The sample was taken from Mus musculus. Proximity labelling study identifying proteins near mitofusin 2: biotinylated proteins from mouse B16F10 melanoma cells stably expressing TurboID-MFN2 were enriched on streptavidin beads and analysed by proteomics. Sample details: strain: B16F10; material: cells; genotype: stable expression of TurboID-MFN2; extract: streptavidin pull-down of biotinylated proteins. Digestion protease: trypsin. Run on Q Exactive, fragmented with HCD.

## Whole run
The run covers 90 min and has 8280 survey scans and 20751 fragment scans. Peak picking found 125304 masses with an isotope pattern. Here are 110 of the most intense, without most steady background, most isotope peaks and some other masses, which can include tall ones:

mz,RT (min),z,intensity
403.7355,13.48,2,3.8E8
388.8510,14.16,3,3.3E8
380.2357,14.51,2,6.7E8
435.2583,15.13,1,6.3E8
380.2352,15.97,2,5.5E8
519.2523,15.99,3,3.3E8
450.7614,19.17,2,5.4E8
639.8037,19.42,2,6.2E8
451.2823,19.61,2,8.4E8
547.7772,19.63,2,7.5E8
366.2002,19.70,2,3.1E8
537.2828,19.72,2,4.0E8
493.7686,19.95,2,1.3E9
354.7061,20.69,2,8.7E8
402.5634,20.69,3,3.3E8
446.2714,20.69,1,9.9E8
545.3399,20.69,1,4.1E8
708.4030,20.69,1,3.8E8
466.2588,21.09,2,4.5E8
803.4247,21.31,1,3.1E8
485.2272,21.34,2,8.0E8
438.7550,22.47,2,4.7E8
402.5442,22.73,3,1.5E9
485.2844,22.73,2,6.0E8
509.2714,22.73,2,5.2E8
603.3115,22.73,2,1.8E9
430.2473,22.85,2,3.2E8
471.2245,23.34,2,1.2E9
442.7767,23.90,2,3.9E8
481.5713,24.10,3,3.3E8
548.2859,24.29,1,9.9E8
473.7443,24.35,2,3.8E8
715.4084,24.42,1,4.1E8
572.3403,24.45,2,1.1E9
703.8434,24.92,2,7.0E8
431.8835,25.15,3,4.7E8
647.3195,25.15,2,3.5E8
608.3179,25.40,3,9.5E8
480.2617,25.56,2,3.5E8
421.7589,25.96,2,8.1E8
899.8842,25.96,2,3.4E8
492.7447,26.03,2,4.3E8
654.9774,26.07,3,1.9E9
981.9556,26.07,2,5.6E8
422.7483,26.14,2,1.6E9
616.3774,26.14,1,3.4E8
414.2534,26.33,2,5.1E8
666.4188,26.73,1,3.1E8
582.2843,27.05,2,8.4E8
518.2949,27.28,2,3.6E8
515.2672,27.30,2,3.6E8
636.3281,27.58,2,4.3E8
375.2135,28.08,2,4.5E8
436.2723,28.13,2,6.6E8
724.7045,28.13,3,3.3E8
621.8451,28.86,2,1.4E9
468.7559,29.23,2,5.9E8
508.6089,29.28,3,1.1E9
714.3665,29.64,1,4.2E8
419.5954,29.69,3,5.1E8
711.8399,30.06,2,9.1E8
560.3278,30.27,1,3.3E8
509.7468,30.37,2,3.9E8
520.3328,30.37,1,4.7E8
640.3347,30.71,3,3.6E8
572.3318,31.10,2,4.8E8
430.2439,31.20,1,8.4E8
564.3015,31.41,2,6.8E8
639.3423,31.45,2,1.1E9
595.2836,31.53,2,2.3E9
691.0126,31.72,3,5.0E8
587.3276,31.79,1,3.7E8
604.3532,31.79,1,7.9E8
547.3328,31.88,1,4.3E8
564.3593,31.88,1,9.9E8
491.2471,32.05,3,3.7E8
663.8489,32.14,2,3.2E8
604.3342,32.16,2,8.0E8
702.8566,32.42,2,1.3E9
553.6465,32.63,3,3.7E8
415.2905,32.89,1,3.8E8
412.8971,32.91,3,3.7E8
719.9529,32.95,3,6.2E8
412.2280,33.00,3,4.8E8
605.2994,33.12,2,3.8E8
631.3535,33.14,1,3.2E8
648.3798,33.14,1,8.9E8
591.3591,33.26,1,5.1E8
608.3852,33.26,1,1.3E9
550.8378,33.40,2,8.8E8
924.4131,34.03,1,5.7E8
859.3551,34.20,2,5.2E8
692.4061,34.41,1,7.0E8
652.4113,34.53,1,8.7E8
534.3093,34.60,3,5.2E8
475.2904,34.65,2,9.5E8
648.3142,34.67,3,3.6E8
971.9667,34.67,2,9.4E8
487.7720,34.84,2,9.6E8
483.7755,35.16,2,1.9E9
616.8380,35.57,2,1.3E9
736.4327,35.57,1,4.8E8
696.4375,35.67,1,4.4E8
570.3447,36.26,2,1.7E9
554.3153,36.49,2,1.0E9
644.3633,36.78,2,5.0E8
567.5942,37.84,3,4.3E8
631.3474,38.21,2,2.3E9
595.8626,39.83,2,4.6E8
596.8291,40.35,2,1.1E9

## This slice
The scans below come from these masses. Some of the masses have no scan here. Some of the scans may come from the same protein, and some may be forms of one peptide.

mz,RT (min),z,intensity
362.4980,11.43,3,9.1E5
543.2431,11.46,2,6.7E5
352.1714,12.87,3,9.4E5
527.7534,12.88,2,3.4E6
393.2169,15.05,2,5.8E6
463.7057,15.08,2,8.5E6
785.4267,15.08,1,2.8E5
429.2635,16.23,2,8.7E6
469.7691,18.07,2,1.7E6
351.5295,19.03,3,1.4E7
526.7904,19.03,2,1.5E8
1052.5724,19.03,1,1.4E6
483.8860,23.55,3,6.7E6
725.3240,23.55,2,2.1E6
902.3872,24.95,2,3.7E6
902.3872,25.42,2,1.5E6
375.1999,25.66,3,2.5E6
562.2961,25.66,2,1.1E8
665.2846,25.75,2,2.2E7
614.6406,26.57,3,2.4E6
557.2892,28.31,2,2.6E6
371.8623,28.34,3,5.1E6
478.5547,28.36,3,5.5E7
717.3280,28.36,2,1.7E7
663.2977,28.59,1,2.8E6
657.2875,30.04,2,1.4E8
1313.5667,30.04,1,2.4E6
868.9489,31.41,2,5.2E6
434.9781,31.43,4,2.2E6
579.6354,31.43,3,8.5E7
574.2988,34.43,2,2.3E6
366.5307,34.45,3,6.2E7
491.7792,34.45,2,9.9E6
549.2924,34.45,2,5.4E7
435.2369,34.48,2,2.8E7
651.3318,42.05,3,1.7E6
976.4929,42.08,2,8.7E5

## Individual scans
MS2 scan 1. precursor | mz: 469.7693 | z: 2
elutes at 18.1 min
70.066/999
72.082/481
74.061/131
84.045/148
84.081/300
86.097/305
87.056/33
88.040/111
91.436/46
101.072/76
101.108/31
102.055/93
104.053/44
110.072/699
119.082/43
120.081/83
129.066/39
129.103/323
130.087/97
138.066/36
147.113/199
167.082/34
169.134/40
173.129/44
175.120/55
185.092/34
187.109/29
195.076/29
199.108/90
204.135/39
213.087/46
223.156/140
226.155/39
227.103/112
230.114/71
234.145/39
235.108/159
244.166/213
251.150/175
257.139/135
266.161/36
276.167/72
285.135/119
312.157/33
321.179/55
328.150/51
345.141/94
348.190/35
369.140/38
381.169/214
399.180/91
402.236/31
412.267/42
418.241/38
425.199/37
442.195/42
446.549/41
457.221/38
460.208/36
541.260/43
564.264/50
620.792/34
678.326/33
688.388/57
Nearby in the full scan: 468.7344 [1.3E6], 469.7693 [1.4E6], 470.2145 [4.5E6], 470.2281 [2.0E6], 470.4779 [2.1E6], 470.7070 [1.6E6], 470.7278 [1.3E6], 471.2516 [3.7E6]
Call: no confident match

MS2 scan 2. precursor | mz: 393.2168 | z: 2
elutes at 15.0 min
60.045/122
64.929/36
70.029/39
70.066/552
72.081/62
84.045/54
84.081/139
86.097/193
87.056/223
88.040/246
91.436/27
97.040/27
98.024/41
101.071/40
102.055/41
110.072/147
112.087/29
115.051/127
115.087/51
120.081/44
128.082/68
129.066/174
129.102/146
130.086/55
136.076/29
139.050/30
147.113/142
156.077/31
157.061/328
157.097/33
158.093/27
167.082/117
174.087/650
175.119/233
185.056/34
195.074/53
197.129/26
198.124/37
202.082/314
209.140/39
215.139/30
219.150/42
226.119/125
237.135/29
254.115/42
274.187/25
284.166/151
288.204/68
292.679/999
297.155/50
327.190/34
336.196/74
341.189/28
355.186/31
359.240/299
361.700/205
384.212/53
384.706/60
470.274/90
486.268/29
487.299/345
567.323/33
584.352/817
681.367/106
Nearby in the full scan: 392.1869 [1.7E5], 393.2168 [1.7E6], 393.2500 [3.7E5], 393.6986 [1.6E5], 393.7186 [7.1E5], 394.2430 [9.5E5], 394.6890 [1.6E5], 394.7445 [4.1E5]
Call: NSPQALR - 99%
Assignments: 60.045 = imm(S); 70.066 = imm(P); 84.045 = imm(Q-NH3); 86.097 = imm(L/I); 87.056 = a1; 101.071 = imm(Q); 112.087 = imm(R-NH3); 158.093 = y1-NH3; 174.087 = a2; 175.119 = y1; 185.056 = b2-NH3; 198.124 = PQ-CO internal; 202.082 = b2; 226.119 = PQ internal; 284.166 = y5-NH3++; 288.204 = y2; 292.679 = y5++; 297.155 = PQA internal; 327.190 = y6-H2O++; 336.196 = y6++; 359.240 = y3; 384.212 = p-H2O++; 384.706 = p-NH3++; 470.274 = y4-NH3; 487.299 = y4; 567.323 = y5-NH3; 584.352 = y5

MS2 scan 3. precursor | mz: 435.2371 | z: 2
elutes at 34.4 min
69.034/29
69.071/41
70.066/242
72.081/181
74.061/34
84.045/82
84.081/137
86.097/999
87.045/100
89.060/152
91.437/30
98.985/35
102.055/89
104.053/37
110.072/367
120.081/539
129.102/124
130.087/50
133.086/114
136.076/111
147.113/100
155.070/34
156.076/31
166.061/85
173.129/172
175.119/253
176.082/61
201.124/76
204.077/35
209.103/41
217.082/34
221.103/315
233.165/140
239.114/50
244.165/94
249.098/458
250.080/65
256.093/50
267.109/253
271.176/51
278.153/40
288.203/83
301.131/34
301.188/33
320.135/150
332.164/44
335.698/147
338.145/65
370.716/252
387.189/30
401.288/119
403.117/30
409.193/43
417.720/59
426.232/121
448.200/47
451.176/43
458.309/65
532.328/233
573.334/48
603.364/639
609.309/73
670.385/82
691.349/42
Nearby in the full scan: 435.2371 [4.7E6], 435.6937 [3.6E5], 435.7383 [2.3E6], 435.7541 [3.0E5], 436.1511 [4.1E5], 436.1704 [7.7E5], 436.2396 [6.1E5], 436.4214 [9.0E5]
Call: EHAMLLR - 99%
Assignments: 84.045 = imm(E-H2O); 86.097 = imm(L/I); 102.055 = a1; 104.053 = imm(M); 110.072 = imm(H); 175.119 = y1; 209.103 = HA internal; 239.114 = a2; 249.098 = b2-H2O; 267.109 = b2; 271.176 = y2-NH3; 288.203 = y2; 320.135 = b3-H2O; 338.145 = b3; 370.716 = y6++; 401.288 = y3; 426.232 = p-H2O++; 451.176 = b4-H2O; 532.328 = y4; 603.364 = y5

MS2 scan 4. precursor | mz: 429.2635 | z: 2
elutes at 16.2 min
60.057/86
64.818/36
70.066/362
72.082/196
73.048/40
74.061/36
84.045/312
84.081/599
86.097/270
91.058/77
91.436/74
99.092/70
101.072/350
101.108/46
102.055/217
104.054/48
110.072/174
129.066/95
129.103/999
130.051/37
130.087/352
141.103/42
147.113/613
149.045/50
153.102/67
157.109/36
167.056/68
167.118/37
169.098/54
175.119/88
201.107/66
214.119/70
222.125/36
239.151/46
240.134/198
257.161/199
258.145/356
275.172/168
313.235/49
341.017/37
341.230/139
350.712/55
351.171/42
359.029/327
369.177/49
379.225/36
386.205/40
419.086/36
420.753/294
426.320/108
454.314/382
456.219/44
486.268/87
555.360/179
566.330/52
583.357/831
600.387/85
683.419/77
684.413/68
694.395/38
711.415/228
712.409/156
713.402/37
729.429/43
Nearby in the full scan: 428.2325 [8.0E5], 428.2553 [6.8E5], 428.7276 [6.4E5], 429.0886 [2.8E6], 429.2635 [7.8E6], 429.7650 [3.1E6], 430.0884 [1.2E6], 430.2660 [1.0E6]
Call: RALLEQK - 65%
Assignments: 84.045 = imm(E-H2O); 84.081 = imm(K-NH3); 86.097 = imm(L/I); 101.072 = imm(Q); 101.108 = imm(K); 102.055 = imm(E); 129.103 = y1-H2O; 130.087 = y1-NH3; 147.113 = y1; 257.161 = y2-H2O; 258.145 = y2-NH3; 275.172 = y2; 313.235 = a3; 341.230 = b3; 386.205 = y3-H2O; 420.753 = p-NH3++; 426.320 = a4; 454.314 = b4; 555.360 = a5; 566.330 = b5-NH3; 583.357 = b5; 683.419 = a6; 694.395 = b6-NH3; 711.415 = b6

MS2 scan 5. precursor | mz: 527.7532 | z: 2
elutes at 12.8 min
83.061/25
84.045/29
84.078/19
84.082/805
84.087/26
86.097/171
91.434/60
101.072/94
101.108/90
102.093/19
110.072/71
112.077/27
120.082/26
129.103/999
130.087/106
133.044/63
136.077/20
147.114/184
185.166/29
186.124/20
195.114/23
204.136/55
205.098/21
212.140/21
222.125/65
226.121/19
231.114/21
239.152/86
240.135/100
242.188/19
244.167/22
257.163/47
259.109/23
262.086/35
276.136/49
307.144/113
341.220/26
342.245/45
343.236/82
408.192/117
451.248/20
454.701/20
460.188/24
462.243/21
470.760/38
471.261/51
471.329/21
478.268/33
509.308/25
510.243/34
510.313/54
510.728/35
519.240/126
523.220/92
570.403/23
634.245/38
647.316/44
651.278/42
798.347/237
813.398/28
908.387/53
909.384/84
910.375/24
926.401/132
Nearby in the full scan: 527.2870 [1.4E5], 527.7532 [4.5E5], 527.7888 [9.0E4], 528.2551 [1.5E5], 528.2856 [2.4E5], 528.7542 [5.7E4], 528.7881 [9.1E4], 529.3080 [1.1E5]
Call: KQFQDTC(+57.02)K - 99%
Assignments: 84.045 = imm(Q-NH3); 84.082 = imm(K-NH3); 101.072 = imm(Q); 101.108 = a1; 120.082 = imm(F); 129.103 = y1-H2O; 130.087 = y1-NH3; 133.044 = imm(C(cam)); 147.114 = y1; 239.152 = b2-H2O; 240.135 = b2-NH3; 257.163 = b2; 307.144 = y2; 408.192 = y3; 454.701 = b7++; 519.240 = p-NH3++; 523.220 = y4; 634.245 = y5-NH3; 647.316 = b5; 651.278 = y5; 798.347 = y6; 908.387 = b7; 909.384 = y7-NH3; 926.401 = y7

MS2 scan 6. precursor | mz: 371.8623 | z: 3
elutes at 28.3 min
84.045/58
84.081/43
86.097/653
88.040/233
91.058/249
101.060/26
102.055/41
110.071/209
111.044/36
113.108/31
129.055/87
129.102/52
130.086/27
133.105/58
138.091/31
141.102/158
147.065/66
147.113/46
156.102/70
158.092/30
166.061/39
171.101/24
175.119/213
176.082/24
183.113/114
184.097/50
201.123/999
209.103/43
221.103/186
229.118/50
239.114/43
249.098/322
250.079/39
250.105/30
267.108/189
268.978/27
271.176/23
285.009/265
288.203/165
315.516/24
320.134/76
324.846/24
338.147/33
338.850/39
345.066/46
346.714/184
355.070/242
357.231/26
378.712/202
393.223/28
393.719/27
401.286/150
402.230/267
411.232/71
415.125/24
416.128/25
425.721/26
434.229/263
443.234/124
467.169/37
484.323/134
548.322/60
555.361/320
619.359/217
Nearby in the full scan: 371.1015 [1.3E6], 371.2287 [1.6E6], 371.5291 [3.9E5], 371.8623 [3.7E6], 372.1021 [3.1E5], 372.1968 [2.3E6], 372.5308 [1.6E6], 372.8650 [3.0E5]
Relative to scan 3, the neutral mass is about 244.11 Da heavier. Shared peaks include scan 3's y1, y2 and y3.
Call: DLEHAM(+15.99)LLR - 99%
Assignments: 84.045 = imm(E-H2O); 86.097 = imm(L/I); 88.040 = a1; 102.055 = imm(E); 110.071 = imm(H); 158.092 = y1-NH3; 175.119 = y1; 201.123 = a2; 209.103 = HA internal; 229.118 = b2; 239.114 = EH-CO internal; 249.098 = EH-H2O internal; 267.108 = EH internal; 271.176 = y2-NH3; 288.203 = y2; 320.134 = EHA-H2O internal; 338.147 = EHA internal; 346.714 = y6-CH4SO++; 378.712 = y6++; 401.286 = y3; 411.232 = y7-CH4SO++; 434.229 = y7-H2O++; 443.234 = y7++; 484.323 = y4-CH4SO; 548.322 = y4; 555.361 = y5-CH4SO; 619.359 = y5

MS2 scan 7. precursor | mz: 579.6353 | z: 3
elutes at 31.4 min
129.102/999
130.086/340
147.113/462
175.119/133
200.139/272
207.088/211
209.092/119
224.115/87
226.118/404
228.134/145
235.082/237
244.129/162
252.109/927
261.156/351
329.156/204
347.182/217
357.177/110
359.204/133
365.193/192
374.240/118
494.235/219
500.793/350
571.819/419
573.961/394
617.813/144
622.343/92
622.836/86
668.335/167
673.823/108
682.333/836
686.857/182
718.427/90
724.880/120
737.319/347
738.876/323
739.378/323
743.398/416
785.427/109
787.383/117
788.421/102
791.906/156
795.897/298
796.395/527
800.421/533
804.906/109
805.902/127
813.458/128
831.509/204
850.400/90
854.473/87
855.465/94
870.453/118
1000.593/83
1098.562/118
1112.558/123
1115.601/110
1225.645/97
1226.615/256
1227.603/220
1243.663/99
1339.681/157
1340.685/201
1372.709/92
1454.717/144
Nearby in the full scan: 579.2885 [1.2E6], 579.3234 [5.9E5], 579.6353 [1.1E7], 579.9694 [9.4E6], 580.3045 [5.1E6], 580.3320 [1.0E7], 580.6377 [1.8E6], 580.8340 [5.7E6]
Call: HNLEQDLVREELNK - 99%
Assignments: 129.102 = y1-H2O; 130.086 = y1-NH3; 147.113 = y1; 200.139 = NL-CO internal; 224.115 = a2; 228.134 = NL internal; 235.082 = b2-NH3; 244.129 = y2-NH3; 252.109 = b2; 261.156 = y2; 347.182 = b3-H2O; 357.177 = NLE internal; 365.193 = b3; 374.240 = y3; 494.235 = b4; 500.793 = y8++; 573.961 = p-NH3+++; 617.813 = b10++; 673.823 = b11-NH3++; 682.333 = b11++; 686.857 = y11++; 737.319 = b6; 738.876 = b12++; 739.378 = b12++ iso1; 743.398 = y12++; 787.383 = b13-NH3++; 788.421 = y6; 791.906 = y13-NH3++; 795.897 = b13++; 796.395 = b13++ iso1; 800.421 = y13++; 850.400 = b7; 1115.601 = y9; 1225.645 = y10-H2O; 1243.663 = y10; 1372.709 = y11

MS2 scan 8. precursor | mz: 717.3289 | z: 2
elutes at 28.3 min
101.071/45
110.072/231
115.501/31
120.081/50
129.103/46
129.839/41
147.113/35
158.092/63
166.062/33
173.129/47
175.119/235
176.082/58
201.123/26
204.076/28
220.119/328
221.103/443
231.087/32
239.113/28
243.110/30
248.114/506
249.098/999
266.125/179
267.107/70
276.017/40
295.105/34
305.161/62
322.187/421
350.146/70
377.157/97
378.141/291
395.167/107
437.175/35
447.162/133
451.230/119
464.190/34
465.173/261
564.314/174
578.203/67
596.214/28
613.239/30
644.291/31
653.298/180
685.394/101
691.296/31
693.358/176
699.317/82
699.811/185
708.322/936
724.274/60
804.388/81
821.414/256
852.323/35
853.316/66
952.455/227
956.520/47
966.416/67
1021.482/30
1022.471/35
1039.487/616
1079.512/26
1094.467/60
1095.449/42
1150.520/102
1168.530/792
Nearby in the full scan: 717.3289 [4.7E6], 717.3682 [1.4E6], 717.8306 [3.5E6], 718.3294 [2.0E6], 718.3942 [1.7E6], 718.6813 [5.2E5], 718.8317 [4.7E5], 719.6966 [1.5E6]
Call: QHESMQELEFR - 99%
Assignments: 101.071 = a1; 110.072 = imm(H); 120.081 = imm(F); 158.092 = y1-NH3; 175.119 = y1; 239.113 = HE-CO internal; 248.114 = b2-H2O; 249.098 = b2-NH3; 266.125 = b2; 267.107 = HE internal; 305.161 = y2-NH3; 322.187 = y2; 377.157 = b3-H2O; 378.141 = b3-NH3; 395.167 = b3; 451.230 = y3; 464.190 = b4-H2O; 465.173 = b4-NH3; 564.314 = y4; 596.214 = b5-NH3; 613.239 = b5; 644.291 = y10-H2O++; 653.298 = y10++; 693.358 = y5; 708.322 = p-H2O++; 724.274 = b6-NH3; 804.388 = y6-NH3; 821.414 = y6; 852.323 = b7-H2O; 853.316 = b7-NH3; 952.455 = y7; 1021.482 = y8-H2O; 1039.487 = y8; 1094.467 = b9-H2O; 1095.449 = b9-NH3; 1150.520 = y9-H2O; 1168.530 = y9

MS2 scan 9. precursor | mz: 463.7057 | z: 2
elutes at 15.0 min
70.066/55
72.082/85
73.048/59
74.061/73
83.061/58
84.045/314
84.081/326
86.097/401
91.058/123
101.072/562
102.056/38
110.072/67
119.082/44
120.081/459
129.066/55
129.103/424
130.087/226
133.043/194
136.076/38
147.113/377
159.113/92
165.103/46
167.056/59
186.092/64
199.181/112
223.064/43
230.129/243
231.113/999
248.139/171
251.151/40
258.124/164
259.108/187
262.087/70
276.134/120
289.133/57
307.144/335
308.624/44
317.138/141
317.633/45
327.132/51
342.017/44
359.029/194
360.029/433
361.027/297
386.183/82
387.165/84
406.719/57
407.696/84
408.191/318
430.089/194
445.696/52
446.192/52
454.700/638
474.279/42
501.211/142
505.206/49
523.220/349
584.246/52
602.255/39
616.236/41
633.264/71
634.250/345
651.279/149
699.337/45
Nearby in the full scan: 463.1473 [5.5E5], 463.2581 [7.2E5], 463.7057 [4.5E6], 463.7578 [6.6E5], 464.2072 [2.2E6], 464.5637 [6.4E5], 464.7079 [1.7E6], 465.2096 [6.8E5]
Against scan 5, this peptide measures about 128.10 Da lighter. Recurring here: that scan's y1, y2, y3, y4 and y5.
Call: QFQDTC(+57.02)K - 99%
Assignments: 74.061 = imm(T); 84.045 = imm(Q-NH3); 84.081 = imm(K-NH3); 101.072 = a1; 120.081 = imm(F); 129.103 = y1-H2O; 130.087 = y1-NH3; 133.043 = imm(C(cam)); 147.113 = y1; 248.139 = a2; 258.124 = b2-H2O; 259.108 = b2-NH3; 262.087 = TC(+57.02) internal; 276.134 = b2; 289.133 = y2-H2O; 307.144 = y2; 317.138 = y5-H2O++; 317.633 = y5-NH3++; 386.183 = b3-H2O; 387.165 = b3-NH3; 408.191 = y3; 454.700 = p-H2O++; 501.211 = b4-H2O; 505.206 = y4-H2O; 523.220 = y4; 602.255 = b5-H2O; 633.264 = y5-H2O; 634.250 = y5-NH3; 651.279 = y5

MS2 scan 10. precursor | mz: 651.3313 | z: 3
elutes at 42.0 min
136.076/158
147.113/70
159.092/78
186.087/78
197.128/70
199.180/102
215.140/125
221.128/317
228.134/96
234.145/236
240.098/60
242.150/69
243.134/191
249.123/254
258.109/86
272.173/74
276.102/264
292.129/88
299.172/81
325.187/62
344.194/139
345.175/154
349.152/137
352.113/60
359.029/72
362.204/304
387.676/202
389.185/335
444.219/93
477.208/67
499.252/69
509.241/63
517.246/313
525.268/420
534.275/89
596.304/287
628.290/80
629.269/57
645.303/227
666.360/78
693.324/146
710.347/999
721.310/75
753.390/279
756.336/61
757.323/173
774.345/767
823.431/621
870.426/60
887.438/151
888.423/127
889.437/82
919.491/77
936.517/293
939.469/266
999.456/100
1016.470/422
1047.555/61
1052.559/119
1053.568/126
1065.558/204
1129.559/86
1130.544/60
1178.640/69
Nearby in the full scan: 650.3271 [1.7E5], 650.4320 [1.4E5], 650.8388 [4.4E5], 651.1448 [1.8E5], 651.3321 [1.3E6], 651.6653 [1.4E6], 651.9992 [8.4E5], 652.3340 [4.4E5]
Call: M(+15.99)QLQQELELLNAYQSK - 99%
Assignments: 136.076 = imm(Y); 147.113 = y1; 186.087 = NA internal; 215.140 = EL-CO internal; 228.134 = LN internal; 234.145 = y2; 240.098 = QE-H2O internal; 242.150 = QL internal; 243.134 = EL internal; 258.109 = QE internal; 276.102 = b2; 292.129 = YQ internal; 299.172 = LNA internal; 325.187 = b3-CH4SO; 344.194 = y3-H2O; 345.175 = y3-NH3; 349.152 = NAY internal; 362.204 = y3; 389.185 = b3; 477.208 = NAYQ internal; 499.252 = LQQE internal; 517.246 = b4; 525.268 = y4; 596.304 = y5; 645.303 = b5; 693.324 = y6-NH3; 710.347 = y6; 756.336 = b6-H2O; 757.323 = b6-NH3; 774.345 = b6; 823.431 = y7; 887.438 = b7; 919.491 = y8-NH3; 936.517 = y8; 1016.470 = b8; 1047.555 = y9-H2O; 1065.558 = y9; 1129.559 = b9; 1178.640 = y10

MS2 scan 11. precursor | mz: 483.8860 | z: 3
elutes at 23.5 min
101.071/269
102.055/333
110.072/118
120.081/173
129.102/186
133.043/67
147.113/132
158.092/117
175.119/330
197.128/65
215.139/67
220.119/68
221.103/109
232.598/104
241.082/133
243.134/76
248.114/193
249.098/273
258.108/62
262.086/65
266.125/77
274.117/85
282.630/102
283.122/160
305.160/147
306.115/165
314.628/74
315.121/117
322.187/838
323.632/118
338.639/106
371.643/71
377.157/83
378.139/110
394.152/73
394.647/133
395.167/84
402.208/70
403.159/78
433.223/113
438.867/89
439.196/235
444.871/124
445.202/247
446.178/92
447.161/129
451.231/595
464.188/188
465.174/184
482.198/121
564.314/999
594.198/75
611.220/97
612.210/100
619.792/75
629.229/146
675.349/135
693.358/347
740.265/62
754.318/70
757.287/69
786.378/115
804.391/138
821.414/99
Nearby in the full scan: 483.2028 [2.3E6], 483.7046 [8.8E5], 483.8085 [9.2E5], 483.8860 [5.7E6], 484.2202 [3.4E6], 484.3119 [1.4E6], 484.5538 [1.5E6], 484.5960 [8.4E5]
Relative to scan 8, the neutral mass is about 15.99 Da heavier. The peaks in common include that scan's b2, b3, y1, y2, y3, y4, y5 and y6. Moved by the same mass: that scan's b5 to 629.229.
Call: QHESM(+15.99)QELEFR - 99%
Assignments: 101.071 = a1; 102.055 = imm(E); 110.072 = imm(H); 120.081 = imm(F); 158.092 = y1-NH3; 175.119 = y1; 215.139 = EL-CO internal; 232.598 = b4-H2O++; 243.134 = EL internal; 248.114 = b2-H2O; 249.098 = b2-NH3; 258.108 = QE internal; 266.125 = b2; 305.160 = y2-NH3; 306.115 = b5-H2O++; 315.121 = b5++; 322.187 = y2; 377.157 = b3-H2O; 378.139 = b3-NH3; 395.167 = b3; 402.208 = y6-H2O++; 433.223 = y3-H2O; 451.231 = y3; 464.188 = b4-H2O; 465.174 = b4-NH3; 482.198 = b4; 564.314 = y4; 611.220 = b5-H2O; 612.210 = b5-NH3; 629.229 = b5; 675.349 = y5-H2O; 693.358 = y5; 740.265 = b6-NH3; 757.287 = b6; 804.391 = y6-NH3; 821.414 = y6

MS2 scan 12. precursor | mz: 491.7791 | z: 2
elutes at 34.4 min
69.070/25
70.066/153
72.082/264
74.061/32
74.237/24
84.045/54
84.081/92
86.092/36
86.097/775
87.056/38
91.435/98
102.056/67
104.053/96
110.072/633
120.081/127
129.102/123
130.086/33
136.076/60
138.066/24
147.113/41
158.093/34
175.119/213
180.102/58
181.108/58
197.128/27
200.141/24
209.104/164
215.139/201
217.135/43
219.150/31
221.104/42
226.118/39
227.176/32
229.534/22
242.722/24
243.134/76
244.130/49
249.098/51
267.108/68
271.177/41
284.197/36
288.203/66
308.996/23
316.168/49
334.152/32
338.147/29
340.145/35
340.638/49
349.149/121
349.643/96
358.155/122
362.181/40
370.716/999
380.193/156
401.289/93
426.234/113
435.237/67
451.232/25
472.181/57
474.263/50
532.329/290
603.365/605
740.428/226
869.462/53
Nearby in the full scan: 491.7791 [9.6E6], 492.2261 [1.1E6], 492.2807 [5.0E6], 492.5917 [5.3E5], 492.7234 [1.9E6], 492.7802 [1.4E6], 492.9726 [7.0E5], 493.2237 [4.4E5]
Against scan 3, this peptide measures about 113.08 Da heavier. The two peak together, so the shorter may have broken off the longer in the ion source. Shared peaks include scan 3's y1, y2, y3, y4, y5 and y6++. Moved by the same mass: that scan's b2 to 380.193 (b3 here), b3 to 451.232 (b4 here).
Call: LEHAMLLR - 99%
Assignments: 84.045 = imm(E-H2O); 86.097 = imm(L/I); 102.056 = imm(E); 104.053 = imm(M); 110.072 = imm(H); 158.093 = y1-NH3; 175.119 = y1; 181.108 = HA-CO internal; 209.104 = HA internal; 215.139 = a2; 226.118 = b4++; 227.176 = LL internal; 243.134 = b2; 249.098 = EH-H2O internal; 267.108 = EH internal; 271.177 = y2-NH3; 288.203 = y2; 316.168 = AML internal; 338.147 = EHA internal; 340.145 = HAM internal; 362.181 = b3-H2O; 370.716 = y6++; 380.193 = b3; 401.289 = y3; 426.234 = y7-H2O++; 435.237 = y7++; 451.232 = b4; 532.329 = y4; 603.365 = y5; 740.428 = y6; 869.462 = y7

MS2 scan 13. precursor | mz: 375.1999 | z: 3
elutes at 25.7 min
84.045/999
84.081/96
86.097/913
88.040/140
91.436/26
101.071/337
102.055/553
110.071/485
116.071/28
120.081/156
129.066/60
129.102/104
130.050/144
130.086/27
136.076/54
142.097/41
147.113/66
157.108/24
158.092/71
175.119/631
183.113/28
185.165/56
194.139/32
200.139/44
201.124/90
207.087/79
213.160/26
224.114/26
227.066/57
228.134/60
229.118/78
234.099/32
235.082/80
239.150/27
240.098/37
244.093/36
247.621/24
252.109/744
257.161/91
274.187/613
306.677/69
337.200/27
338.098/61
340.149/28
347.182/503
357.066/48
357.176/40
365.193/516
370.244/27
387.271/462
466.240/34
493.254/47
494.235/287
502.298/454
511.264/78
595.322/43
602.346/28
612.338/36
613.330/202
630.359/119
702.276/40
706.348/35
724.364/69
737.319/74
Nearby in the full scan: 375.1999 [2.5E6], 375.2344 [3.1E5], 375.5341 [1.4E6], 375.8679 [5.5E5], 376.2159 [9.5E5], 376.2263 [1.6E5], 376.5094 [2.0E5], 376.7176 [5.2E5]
Relative to scan 7, the neutral mass is about 613.31 Da lighter. Recurring here: scan 7's b2, b3, b4 and b6. Moved by the same mass, divided by the ion's charge: scan 7's y6 to 175.119 (y1 here), y8++ to 194.139 (y3++ here), y9 to 502.298 (y4 here), y10 to 630.359 (y5 here).
Call: HNLEQDLVR - 99%
Assignments: 84.045 = imm(E-H2O); 86.097 = imm(L/I); 88.040 = imm(D); 101.071 = imm(Q); 102.055 = imm(E); 110.071 = imm(H); 157.108 = y1-H2O; 158.092 = y1-NH3; 175.119 = y1; 185.165 = LV-CO internal; 194.139 = y3++; 200.139 = NL-CO internal; 201.124 = DL-CO internal; 213.160 = LV internal; 224.114 = a2; 228.134 = NL internal; 229.118 = DL internal; 234.099 = b2-H2O; 235.082 = b2-NH3; 244.093 = QD internal; 247.621 = b4++; 252.109 = b2; 257.161 = y2-NH3; 274.187 = y2; 306.677 = y5-H2O++; 337.200 = a3; 347.182 = b3-H2O; 357.176 = NLE internal; 365.193 = b3; 370.244 = y3-NH3; 387.271 = y3; 466.240 = a4; 494.235 = b4; 502.298 = y4; 613.330 = y5-NH3; 630.359 = y5; 737.319 = b6

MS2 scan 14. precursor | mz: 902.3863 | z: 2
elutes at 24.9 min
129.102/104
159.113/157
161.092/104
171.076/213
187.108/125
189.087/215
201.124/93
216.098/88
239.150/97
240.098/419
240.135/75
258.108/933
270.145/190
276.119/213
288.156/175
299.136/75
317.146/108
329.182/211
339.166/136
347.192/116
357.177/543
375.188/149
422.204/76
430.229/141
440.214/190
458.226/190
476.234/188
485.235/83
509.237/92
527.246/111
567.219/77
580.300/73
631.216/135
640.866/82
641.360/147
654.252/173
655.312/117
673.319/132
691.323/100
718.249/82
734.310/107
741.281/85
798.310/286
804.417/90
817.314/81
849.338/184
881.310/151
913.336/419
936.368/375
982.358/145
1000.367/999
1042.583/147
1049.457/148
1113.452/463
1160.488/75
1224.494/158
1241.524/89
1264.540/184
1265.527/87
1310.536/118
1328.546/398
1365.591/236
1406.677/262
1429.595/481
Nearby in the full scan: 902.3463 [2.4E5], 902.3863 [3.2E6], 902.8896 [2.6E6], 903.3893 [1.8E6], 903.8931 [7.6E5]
Call: STSVTSQISN(+0.98)GSHM(+15.99)SYT - 98%
Assignments: 159.113 = SV-CO internal; 161.092 = a2; 171.076 = b2-H2O; 187.108 = SV internal; 189.087 = b2; 201.124 = VT internal; 216.098 = SQ internal; 258.108 = b3-H2O; 270.145 = TSV-H2O internal; 276.119 = b3; 288.156 = TSV internal; 299.136 = TSQ-H2O internal; 317.146 = TSQ internal; 329.182 = SQI internal; 347.192 = a4; 357.177 = b4-H2O; 375.188 = b4; 430.229 = TSQI internal; 458.226 = b5-H2O; 476.234 = b5; 654.252 = y5; 673.319 = b7-H2O; 691.323 = b7; 734.310 = y7-CH4SO; 741.281 = y6; 798.310 = y7; 804.417 = b8; 849.338 = y8-CH4SO; 913.336 = y8; 936.368 = y9-CH4SO; 982.358 = y9-H2O; 1000.367 = y9; 1049.457 = y10-CH4SO; 1113.452 = y10; 1224.494 = y11-NH3; 1241.524 = y11; 1264.540 = y12-CH4SO; 1310.536 = y12-H2O; 1328.546 = y12; 1365.591 = y13-CH4SO; 1429.595 = y13

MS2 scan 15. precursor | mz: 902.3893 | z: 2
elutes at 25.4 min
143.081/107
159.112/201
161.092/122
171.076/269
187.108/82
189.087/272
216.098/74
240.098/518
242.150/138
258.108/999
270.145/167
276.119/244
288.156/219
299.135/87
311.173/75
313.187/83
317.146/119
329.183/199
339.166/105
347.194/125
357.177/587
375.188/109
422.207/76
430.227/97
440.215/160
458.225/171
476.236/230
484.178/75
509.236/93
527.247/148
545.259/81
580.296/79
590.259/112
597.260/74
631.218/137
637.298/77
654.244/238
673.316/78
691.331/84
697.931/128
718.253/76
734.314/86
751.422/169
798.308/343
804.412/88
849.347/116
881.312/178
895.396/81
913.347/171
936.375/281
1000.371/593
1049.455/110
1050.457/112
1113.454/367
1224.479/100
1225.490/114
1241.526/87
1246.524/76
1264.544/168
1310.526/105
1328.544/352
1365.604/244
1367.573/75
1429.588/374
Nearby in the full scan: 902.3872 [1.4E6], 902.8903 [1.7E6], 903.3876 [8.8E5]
The same precursor as scan 14. Shared peaks include scan 14's b8, y7, y8, y9, y10, y11, y12 and y13.
Call: STSVTSQISN(+0.98)GSHM(+15.99)SYT - 98%
Assignments: 159.112 = SV-CO internal; 161.092 = a2; 171.076 = b2-H2O; 187.108 = SV internal; 189.087 = b2; 216.098 = SQ internal; 242.150 = QI internal; 258.108 = b3-H2O; 270.145 = TSV-H2O internal; 276.119 = b3; 288.156 = TSV internal; 299.135 = TSQ-H2O internal; 311.173 = SQI-H2O internal; 317.146 = TSQ internal; 329.183 = SQI internal; 347.194 = a4; 357.177 = b4-H2O; 375.188 = b4; 430.227 = TSQI internal; 458.225 = b5-H2O; 476.236 = b5; 545.259 = b6-H2O; 590.259 = y5-CH4SO; 673.316 = b7-H2O; 691.331 = b7; 734.314 = y7-CH4SO; 798.308 = y7; 804.412 = b8; 913.347 = y8; 936.375 = y9-CH4SO; 1000.371 = y9; 1049.455 = y10-CH4SO; 1050.457 = y10-CH4SO iso1; 1113.454 = y10; 1224.479 = y11-NH3; 1225.490 = y11-NH3 iso1; 1241.526 = y11; 1264.544 = y12-CH4SO; 1310.526 = y12-H2O; 1328.544 = y12; 1429.588 = y13

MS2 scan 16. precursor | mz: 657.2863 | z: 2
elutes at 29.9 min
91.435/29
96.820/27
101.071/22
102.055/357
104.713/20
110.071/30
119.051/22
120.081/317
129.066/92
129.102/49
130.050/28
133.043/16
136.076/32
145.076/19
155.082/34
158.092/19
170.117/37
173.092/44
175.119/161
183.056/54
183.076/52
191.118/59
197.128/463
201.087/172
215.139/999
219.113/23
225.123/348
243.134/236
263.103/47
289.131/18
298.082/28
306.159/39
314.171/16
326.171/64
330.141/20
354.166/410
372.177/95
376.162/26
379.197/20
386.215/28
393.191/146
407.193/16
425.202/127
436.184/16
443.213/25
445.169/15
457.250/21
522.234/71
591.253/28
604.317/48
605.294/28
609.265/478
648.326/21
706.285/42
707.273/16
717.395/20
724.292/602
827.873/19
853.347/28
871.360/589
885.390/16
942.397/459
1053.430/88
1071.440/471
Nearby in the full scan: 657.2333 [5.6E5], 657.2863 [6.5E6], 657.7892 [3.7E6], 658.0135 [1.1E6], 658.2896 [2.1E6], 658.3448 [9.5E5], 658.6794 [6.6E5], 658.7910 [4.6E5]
Call: EIEAFDSESMR - 99%
Assignments: 102.055 = a1; 120.081 = imm(F); 158.092 = y1-NH3; 173.092 = EA-CO internal; 175.119 = y1; 183.076 = EA-H2O internal; 191.118 = AF-CO internal; 201.087 = EA internal; 215.139 = a2; 219.113 = AF internal; 225.123 = b2-H2O; 243.134 = b2; 263.103 = FD internal; 289.131 = y2-NH3; 306.159 = y2; 314.171 = IEA internal; 354.166 = b3-H2O; 372.177 = b3; 376.162 = y3-NH3; 393.191 = y3; 425.202 = b4-H2O; 436.184 = y7++; 443.213 = b4; 522.234 = y4; 591.253 = y5-H2O; 609.265 = y5; 706.285 = y6-H2O; 707.273 = y6-NH3; 724.292 = y6; 853.347 = y7-H2O; 871.360 = y7; 942.397 = y8; 1053.430 = y9-H2O; 1071.440 = y9

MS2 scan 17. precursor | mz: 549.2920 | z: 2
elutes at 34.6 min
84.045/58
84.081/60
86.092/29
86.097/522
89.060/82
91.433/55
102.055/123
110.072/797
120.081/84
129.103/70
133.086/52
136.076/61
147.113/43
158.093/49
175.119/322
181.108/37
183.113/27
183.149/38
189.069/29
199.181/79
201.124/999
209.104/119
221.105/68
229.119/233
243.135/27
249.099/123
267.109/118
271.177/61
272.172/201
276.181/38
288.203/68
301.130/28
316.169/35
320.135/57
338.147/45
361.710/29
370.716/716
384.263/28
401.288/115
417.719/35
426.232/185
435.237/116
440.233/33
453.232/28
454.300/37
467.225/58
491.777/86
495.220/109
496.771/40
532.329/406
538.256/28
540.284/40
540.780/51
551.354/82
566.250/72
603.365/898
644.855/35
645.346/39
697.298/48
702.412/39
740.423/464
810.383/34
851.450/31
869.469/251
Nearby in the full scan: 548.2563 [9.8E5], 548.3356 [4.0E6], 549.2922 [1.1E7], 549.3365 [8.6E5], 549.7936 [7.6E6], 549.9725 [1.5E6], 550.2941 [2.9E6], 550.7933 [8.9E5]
Compared with scan 6, the neutral mass is about 16.00 Da lighter. Shared peaks include scan 6's b2, y1, y2 and y3. Shifted by that mass, divided by the ion's charge: scan 6's y4 to 532.329, y5 to 603.365, y6++ to 370.716, y7++ to 435.237.
Call: DLEHAMLLR - 99%
Assignments: 84.045 = imm(E-H2O); 86.097 = imm(L/I); 102.055 = imm(E); 110.072 = imm(H); 158.093 = y1-NH3; 175.119 = y1; 181.108 = HA-CO internal; 201.124 = a2; 209.104 = HA internal; 229.119 = b2; 243.135 = LE internal; 249.099 = EH-H2O internal; 267.109 = EH internal; 271.177 = y2-NH3; 288.203 = y2; 316.169 = AML internal; 320.135 = EHA-H2O internal; 338.147 = EHA internal; 370.716 = y6++; 384.263 = y3-NH3; 401.288 = y3; 426.232 = y7-H2O++; 435.237 = y7++; 453.232 = b8-H2O++; 467.225 = a4; 491.777 = y8++; 495.220 = b4; 532.329 = y4; 540.284 = p-H2O++; 540.780 = p-NH3++; 603.365 = y5; 697.298 = b6; 740.423 = y6; 810.383 = b7; 851.450 = y7-H2O; 869.469 = y7

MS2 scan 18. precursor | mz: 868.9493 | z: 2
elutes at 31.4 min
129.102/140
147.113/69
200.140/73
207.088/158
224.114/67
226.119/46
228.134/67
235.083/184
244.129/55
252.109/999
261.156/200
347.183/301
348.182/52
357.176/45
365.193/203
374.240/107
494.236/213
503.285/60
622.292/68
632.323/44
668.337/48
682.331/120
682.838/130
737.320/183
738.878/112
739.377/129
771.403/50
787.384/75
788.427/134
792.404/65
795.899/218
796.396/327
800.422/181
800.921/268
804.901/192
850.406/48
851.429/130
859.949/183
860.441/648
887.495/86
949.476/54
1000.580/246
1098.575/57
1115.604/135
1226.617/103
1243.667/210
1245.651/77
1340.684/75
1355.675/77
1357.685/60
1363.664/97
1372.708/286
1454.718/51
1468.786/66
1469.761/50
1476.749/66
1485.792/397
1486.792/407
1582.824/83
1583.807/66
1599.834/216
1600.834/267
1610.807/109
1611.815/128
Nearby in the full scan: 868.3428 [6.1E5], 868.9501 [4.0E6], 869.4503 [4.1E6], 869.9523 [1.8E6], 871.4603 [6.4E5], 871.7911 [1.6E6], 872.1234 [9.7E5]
Same neutral mass as scan 7, at another charge and at about the same time. The peaks in common include that scan's y1, y2, y3, y6, y9, y10, y11 and y13++.
Call: HNLEQDLVREELNK - 99%
Assignments: 129.102 = y1-H2O; 147.113 = y1; 200.140 = NL-CO internal; 224.114 = a2; 228.134 = NL internal; 235.083 = b2-NH3; 244.129 = y2-NH3; 252.109 = b2; 261.156 = y2; 347.183 = b3-H2O; 357.176 = NLE internal; 365.193 = b3; 374.240 = y3; 494.236 = b4; 503.285 = y4; 622.292 = b5; 632.323 = y5; 682.331 = b11++; 682.838 = b11++ iso1; 737.320 = b6; 738.878 = b12++; 739.377 = b12++ iso1; 771.403 = y6-NH3; 787.384 = b13-NH3++; 788.427 = y6; 795.899 = b13++; 796.396 = b13++ iso1; 800.422 = y13++; 800.921 = y13++ iso1; 850.406 = b7; 859.949 = p-H2O++; 860.441 = p-NH3++; 887.495 = y7; 949.476 = b8; 1000.580 = y8; 1098.575 = y9-NH3; 1115.604 = y9; 1243.667 = y10; 1355.675 = y11-NH3; 1363.664 = b11; 1372.708 = y11; 1476.749 = b12; 1485.792 = y12; 1486.792 = y12 iso1; 1599.834 = y13; 1600.834 = y13 iso1

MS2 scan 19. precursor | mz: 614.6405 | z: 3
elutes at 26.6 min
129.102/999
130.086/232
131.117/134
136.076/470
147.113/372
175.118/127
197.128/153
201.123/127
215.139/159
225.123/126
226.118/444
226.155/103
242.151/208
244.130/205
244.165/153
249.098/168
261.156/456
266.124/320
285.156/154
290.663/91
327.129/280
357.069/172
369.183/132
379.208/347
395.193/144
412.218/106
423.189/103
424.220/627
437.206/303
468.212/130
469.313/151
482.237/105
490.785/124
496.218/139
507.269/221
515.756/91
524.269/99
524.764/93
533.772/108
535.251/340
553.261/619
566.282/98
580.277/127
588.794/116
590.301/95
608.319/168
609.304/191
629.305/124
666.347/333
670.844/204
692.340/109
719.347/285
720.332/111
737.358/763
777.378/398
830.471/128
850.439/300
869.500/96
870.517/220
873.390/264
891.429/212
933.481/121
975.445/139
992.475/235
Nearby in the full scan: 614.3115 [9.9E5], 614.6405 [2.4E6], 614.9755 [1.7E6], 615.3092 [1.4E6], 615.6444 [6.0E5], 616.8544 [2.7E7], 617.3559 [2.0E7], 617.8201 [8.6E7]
Call: LQHQTELTN(-17.03)QLEYNK - 65% or LQHQTELTNQ(-17.03)LEYNK - 10%
Assignments for the first candidate: 129.102 = y1-H2O; 130.086 = y1-NH3; 136.076 = imm(Y); 147.113 = y1; 197.128 = LT-H2O internal; 215.139 = LT internal; 225.123 = b2-NH3; 242.151 = b2; 244.130 = y2-NH3; 261.156 = y2; 266.124 = QH internal; 327.129 = TN(-17.03)Q internal; 369.183 = b6++; 379.208 = b3; 424.220 = y3; 437.206 = y7-H2O++; 468.212 = N(-17.03)QLE internal; 496.218 = HQTE internal; 507.269 = b4; 515.756 = b9-H2O++; 524.764 = b9++; 535.251 = y4-H2O; 553.261 = y4; 580.277 = b10-NH3++; 588.794 = b10++; 590.301 = b5-H2O; 608.319 = b5; 666.347 = y5; 719.347 = b6-H2O; 720.332 = b6-NH3; 737.358 = b6; 777.378 = y6-NH3; 850.439 = b7; 891.429 = y7; 933.481 = b8-H2O; 975.445 = y8-NH3; 992.475 = y8

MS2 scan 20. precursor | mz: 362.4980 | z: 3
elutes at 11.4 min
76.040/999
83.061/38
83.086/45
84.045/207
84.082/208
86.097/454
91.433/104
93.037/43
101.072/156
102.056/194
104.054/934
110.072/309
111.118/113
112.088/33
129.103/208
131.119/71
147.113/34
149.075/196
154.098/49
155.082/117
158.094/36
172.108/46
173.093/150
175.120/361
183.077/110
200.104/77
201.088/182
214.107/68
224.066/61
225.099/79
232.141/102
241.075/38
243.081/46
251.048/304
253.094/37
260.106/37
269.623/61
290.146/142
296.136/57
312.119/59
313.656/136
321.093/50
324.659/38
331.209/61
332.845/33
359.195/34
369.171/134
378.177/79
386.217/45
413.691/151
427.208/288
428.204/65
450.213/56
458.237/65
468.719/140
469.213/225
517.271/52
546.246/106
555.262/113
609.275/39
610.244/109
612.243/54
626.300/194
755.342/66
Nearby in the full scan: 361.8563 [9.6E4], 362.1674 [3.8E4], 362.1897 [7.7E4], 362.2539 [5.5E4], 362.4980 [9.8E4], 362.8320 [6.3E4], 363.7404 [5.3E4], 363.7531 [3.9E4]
Call: MQAEAQHDR - 99%
Assignments: 84.045 = imm(E-H2O); 101.072 = imm(Q); 102.056 = imm(E); 104.054 = imm(M); 110.072 = imm(H); 112.088 = imm(R-NH3); 158.094 = y1-NH3; 172.108 = QA-CO internal; 173.093 = AE-CO internal; 175.120 = y1; 183.077 = AE-H2O internal; 200.104 = QA internal; 201.088 = AE internal; 214.107 = y3++; 225.099 = HD-CO internal; 243.081 = b2-NH3; 253.094 = HD internal; 260.106 = b2; 269.623 = y4-NH3++; 290.146 = y2; 313.656 = y5++; 369.171 = y6-H2O++; 378.177 = y6++; 413.691 = y7++; 427.208 = y3; 468.719 = y8-H2O++; 469.213 = y8-NH3++; 555.262 = y4; 609.275 = y5-NH3; 626.300 = y5; 755.342 = y6

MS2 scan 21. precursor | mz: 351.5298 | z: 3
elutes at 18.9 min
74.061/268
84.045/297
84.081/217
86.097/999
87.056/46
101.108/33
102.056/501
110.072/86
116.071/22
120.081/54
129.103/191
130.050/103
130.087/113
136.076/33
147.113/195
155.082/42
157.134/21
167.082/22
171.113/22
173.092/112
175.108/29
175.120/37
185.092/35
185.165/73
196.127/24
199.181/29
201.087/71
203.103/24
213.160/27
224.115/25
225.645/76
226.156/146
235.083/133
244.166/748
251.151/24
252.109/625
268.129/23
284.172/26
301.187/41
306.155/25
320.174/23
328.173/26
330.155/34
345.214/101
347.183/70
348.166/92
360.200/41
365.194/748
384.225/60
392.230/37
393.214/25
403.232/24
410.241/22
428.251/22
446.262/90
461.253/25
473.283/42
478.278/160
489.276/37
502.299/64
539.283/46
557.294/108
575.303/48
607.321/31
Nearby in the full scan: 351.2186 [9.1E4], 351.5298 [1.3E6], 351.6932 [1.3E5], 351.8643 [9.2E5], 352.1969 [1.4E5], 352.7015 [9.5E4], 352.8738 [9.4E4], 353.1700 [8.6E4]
Call: NHLLETTPK - 99%
Assignments: 74.061 = y1++; 84.045 = imm(E-H2O); 84.081 = imm(K-NH3); 86.097 = imm(L/I); 87.056 = a1; 101.108 = imm(K); 102.056 = imm(E); 110.072 = imm(H); 129.103 = y1-H2O; 130.087 = y1-NH3; 147.113 = y1; 175.108 = TT-CO internal; 185.092 = TT-H2O internal; 203.103 = TT internal; 224.115 = a2; 226.156 = y2-H2O; 235.083 = b2-NH3; 244.166 = y2; 251.151 = HL internal; 252.109 = b2; 345.214 = y3; 347.183 = b3-H2O; 348.166 = b3-NH3; 365.194 = b3; 428.251 = y4-H2O; 446.262 = y4; 461.253 = b4-NH3; 478.278 = b4; 557.294 = y5-H2O; 575.303 = y5; 607.321 = b5

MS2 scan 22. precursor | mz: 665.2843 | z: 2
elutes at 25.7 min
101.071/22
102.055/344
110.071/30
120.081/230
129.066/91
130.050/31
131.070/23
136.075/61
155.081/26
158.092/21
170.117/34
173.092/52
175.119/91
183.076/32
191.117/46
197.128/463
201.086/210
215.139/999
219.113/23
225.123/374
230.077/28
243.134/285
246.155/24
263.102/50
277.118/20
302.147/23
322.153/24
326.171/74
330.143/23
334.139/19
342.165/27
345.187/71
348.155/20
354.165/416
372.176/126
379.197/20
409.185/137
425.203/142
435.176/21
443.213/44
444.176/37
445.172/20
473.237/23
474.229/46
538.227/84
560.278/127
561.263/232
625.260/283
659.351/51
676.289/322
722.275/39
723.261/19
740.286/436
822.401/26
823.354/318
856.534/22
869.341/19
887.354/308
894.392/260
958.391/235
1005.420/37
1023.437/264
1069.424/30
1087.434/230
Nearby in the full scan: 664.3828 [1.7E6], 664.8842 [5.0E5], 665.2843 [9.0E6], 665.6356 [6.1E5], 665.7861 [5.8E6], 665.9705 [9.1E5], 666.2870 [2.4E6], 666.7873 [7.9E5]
Compared with scan 16, the neutral mass is about 16.00 Da heavier. Recurring here: scan 16's b2, b3, b4 and y1. Moved by the same mass: scan 16's y2 to 322.153, y3 to 409.185, y4 to 538.227, y5 to 625.260, y6 to 740.286.
Call: EIEAFDSESM(+15.99)R - 99%
Assignments: 102.055 = a1; 120.081 = imm(F); 158.092 = y1-NH3; 173.092 = EA-CO internal; 175.119 = y1; 183.076 = EA-H2O internal; 191.117 = AF-CO internal; 201.086 = EA internal; 215.139 = a2; 219.113 = AF internal; 225.123 = b2-H2O; 243.134 = b2; 263.102 = FD internal; 322.153 = y2; 330.143 = EAF-H2O internal; 334.139 = AFD internal; 345.187 = y3-CH4SO; 348.155 = EAF internal; 354.165 = b3-H2O; 372.176 = b3; 409.185 = y3; 425.203 = b4-H2O; 435.176 = y7-H2O++; 443.213 = b4; 444.176 = y7++; 474.229 = y4-CH4SO; 538.227 = y4; 561.263 = y5-CH4SO; 625.260 = y5; 676.289 = y6-CH4SO; 722.275 = y6-H2O; 723.261 = y6-NH3; 740.286 = y6; 823.354 = y7-CH4SO; 869.341 = y7-H2O; 887.354 = y7; 894.392 = y8-CH4SO; 958.391 = y8; 1023.437 = y9-CH4SO; 1069.424 = y9-H2O; 1087.434 = y9

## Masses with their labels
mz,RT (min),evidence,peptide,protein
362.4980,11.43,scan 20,MQAEAQHDR,Taok1
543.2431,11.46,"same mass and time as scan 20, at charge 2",MQAEAQHDR,Taok1
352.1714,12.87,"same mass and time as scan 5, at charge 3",KQFQDTC(+57.02)K,Taok1 (or a close relative)
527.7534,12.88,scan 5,KQFQDTC(+57.02)K,Taok1 (or a close relative)
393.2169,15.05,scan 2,NSPQALR,Taok1
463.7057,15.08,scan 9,QFQDTC(+57.02)K,Taok1 (or a close relative)
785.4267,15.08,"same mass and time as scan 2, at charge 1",NSPQALR,Taok1
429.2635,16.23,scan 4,RALLEQK (uncertain),"Taok1 (or a close relative), if the peptide is right"
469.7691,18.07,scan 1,unlabelled,-
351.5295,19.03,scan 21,NHLLETTPK,Taok1
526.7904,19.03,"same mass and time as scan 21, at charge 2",NHLLETTPK,Taok1
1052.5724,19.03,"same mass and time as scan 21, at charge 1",NHLLETTPK,Taok1
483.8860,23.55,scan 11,QHESM(+15.99)QELEFR,Taok1
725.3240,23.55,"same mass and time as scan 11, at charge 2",QHESM(+15.99)QELEFR,Taok1
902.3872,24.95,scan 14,STSVTSQISN(+0.98)GSHM(+15.99)SYT,Taok1
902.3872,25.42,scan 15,STSVTSQISN(+0.98)GSHM(+15.99)SYT,Taok1
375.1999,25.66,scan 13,HNLEQDLVR,Taok1
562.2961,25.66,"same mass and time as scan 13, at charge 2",HNLEQDLVR,Taok1
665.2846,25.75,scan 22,EIEAFDSESM(+15.99)R,Taok1
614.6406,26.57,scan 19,LQHQTELTN(-17.03)QLEYNK (uncertain),"Taok1, if the peptide is right"
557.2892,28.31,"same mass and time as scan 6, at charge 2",DLEHAM(+15.99)LLR,Taok1
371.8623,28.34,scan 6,DLEHAM(+15.99)LLR,Taok1
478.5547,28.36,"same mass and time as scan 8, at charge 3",QHESMQELEFR,Taok1
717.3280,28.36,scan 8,QHESMQELEFR,Taok1
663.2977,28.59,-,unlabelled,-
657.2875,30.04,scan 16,EIEAFDSESMR,Taok1
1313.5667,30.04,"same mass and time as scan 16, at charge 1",EIEAFDSESMR,Taok1
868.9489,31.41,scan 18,HNLEQDLVREELNK,Taok1
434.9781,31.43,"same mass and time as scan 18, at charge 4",HNLEQDLVREELNK,Taok1
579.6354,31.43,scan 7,HNLEQDLVREELNK,Taok1
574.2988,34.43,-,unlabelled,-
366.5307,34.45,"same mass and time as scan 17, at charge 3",DLEHAMLLR,Taok1
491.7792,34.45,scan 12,LEHAMLLR,Taok1
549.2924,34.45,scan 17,DLEHAMLLR,Taok1
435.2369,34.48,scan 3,EHAMLLR,Taok1 (or a close relative)
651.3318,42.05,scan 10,M(+15.99)QLQQELELLNAYQSK,Taok1
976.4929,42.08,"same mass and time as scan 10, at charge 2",M(+15.99)QLQQELELLNAYQSK,Taok1

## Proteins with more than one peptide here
- Scans 2, 3, 5, 6, 7, 8, 9, 10, 11, 12, 13, 14, 15, 16, 17, 18, 20, 21 and 22: 14 peptides of Serine/threonine-protein kinase TAO1 (Taok1, Q5F2E8). These scans cover residues 627-640, 646-665, 724-731, 742-750, 803-818, 821-829, 874-884, 964-970 and 985-1001 of its 1001 residues. 3 of the peptides could also come from a close relative. Scans 4 and 19 may belong here too.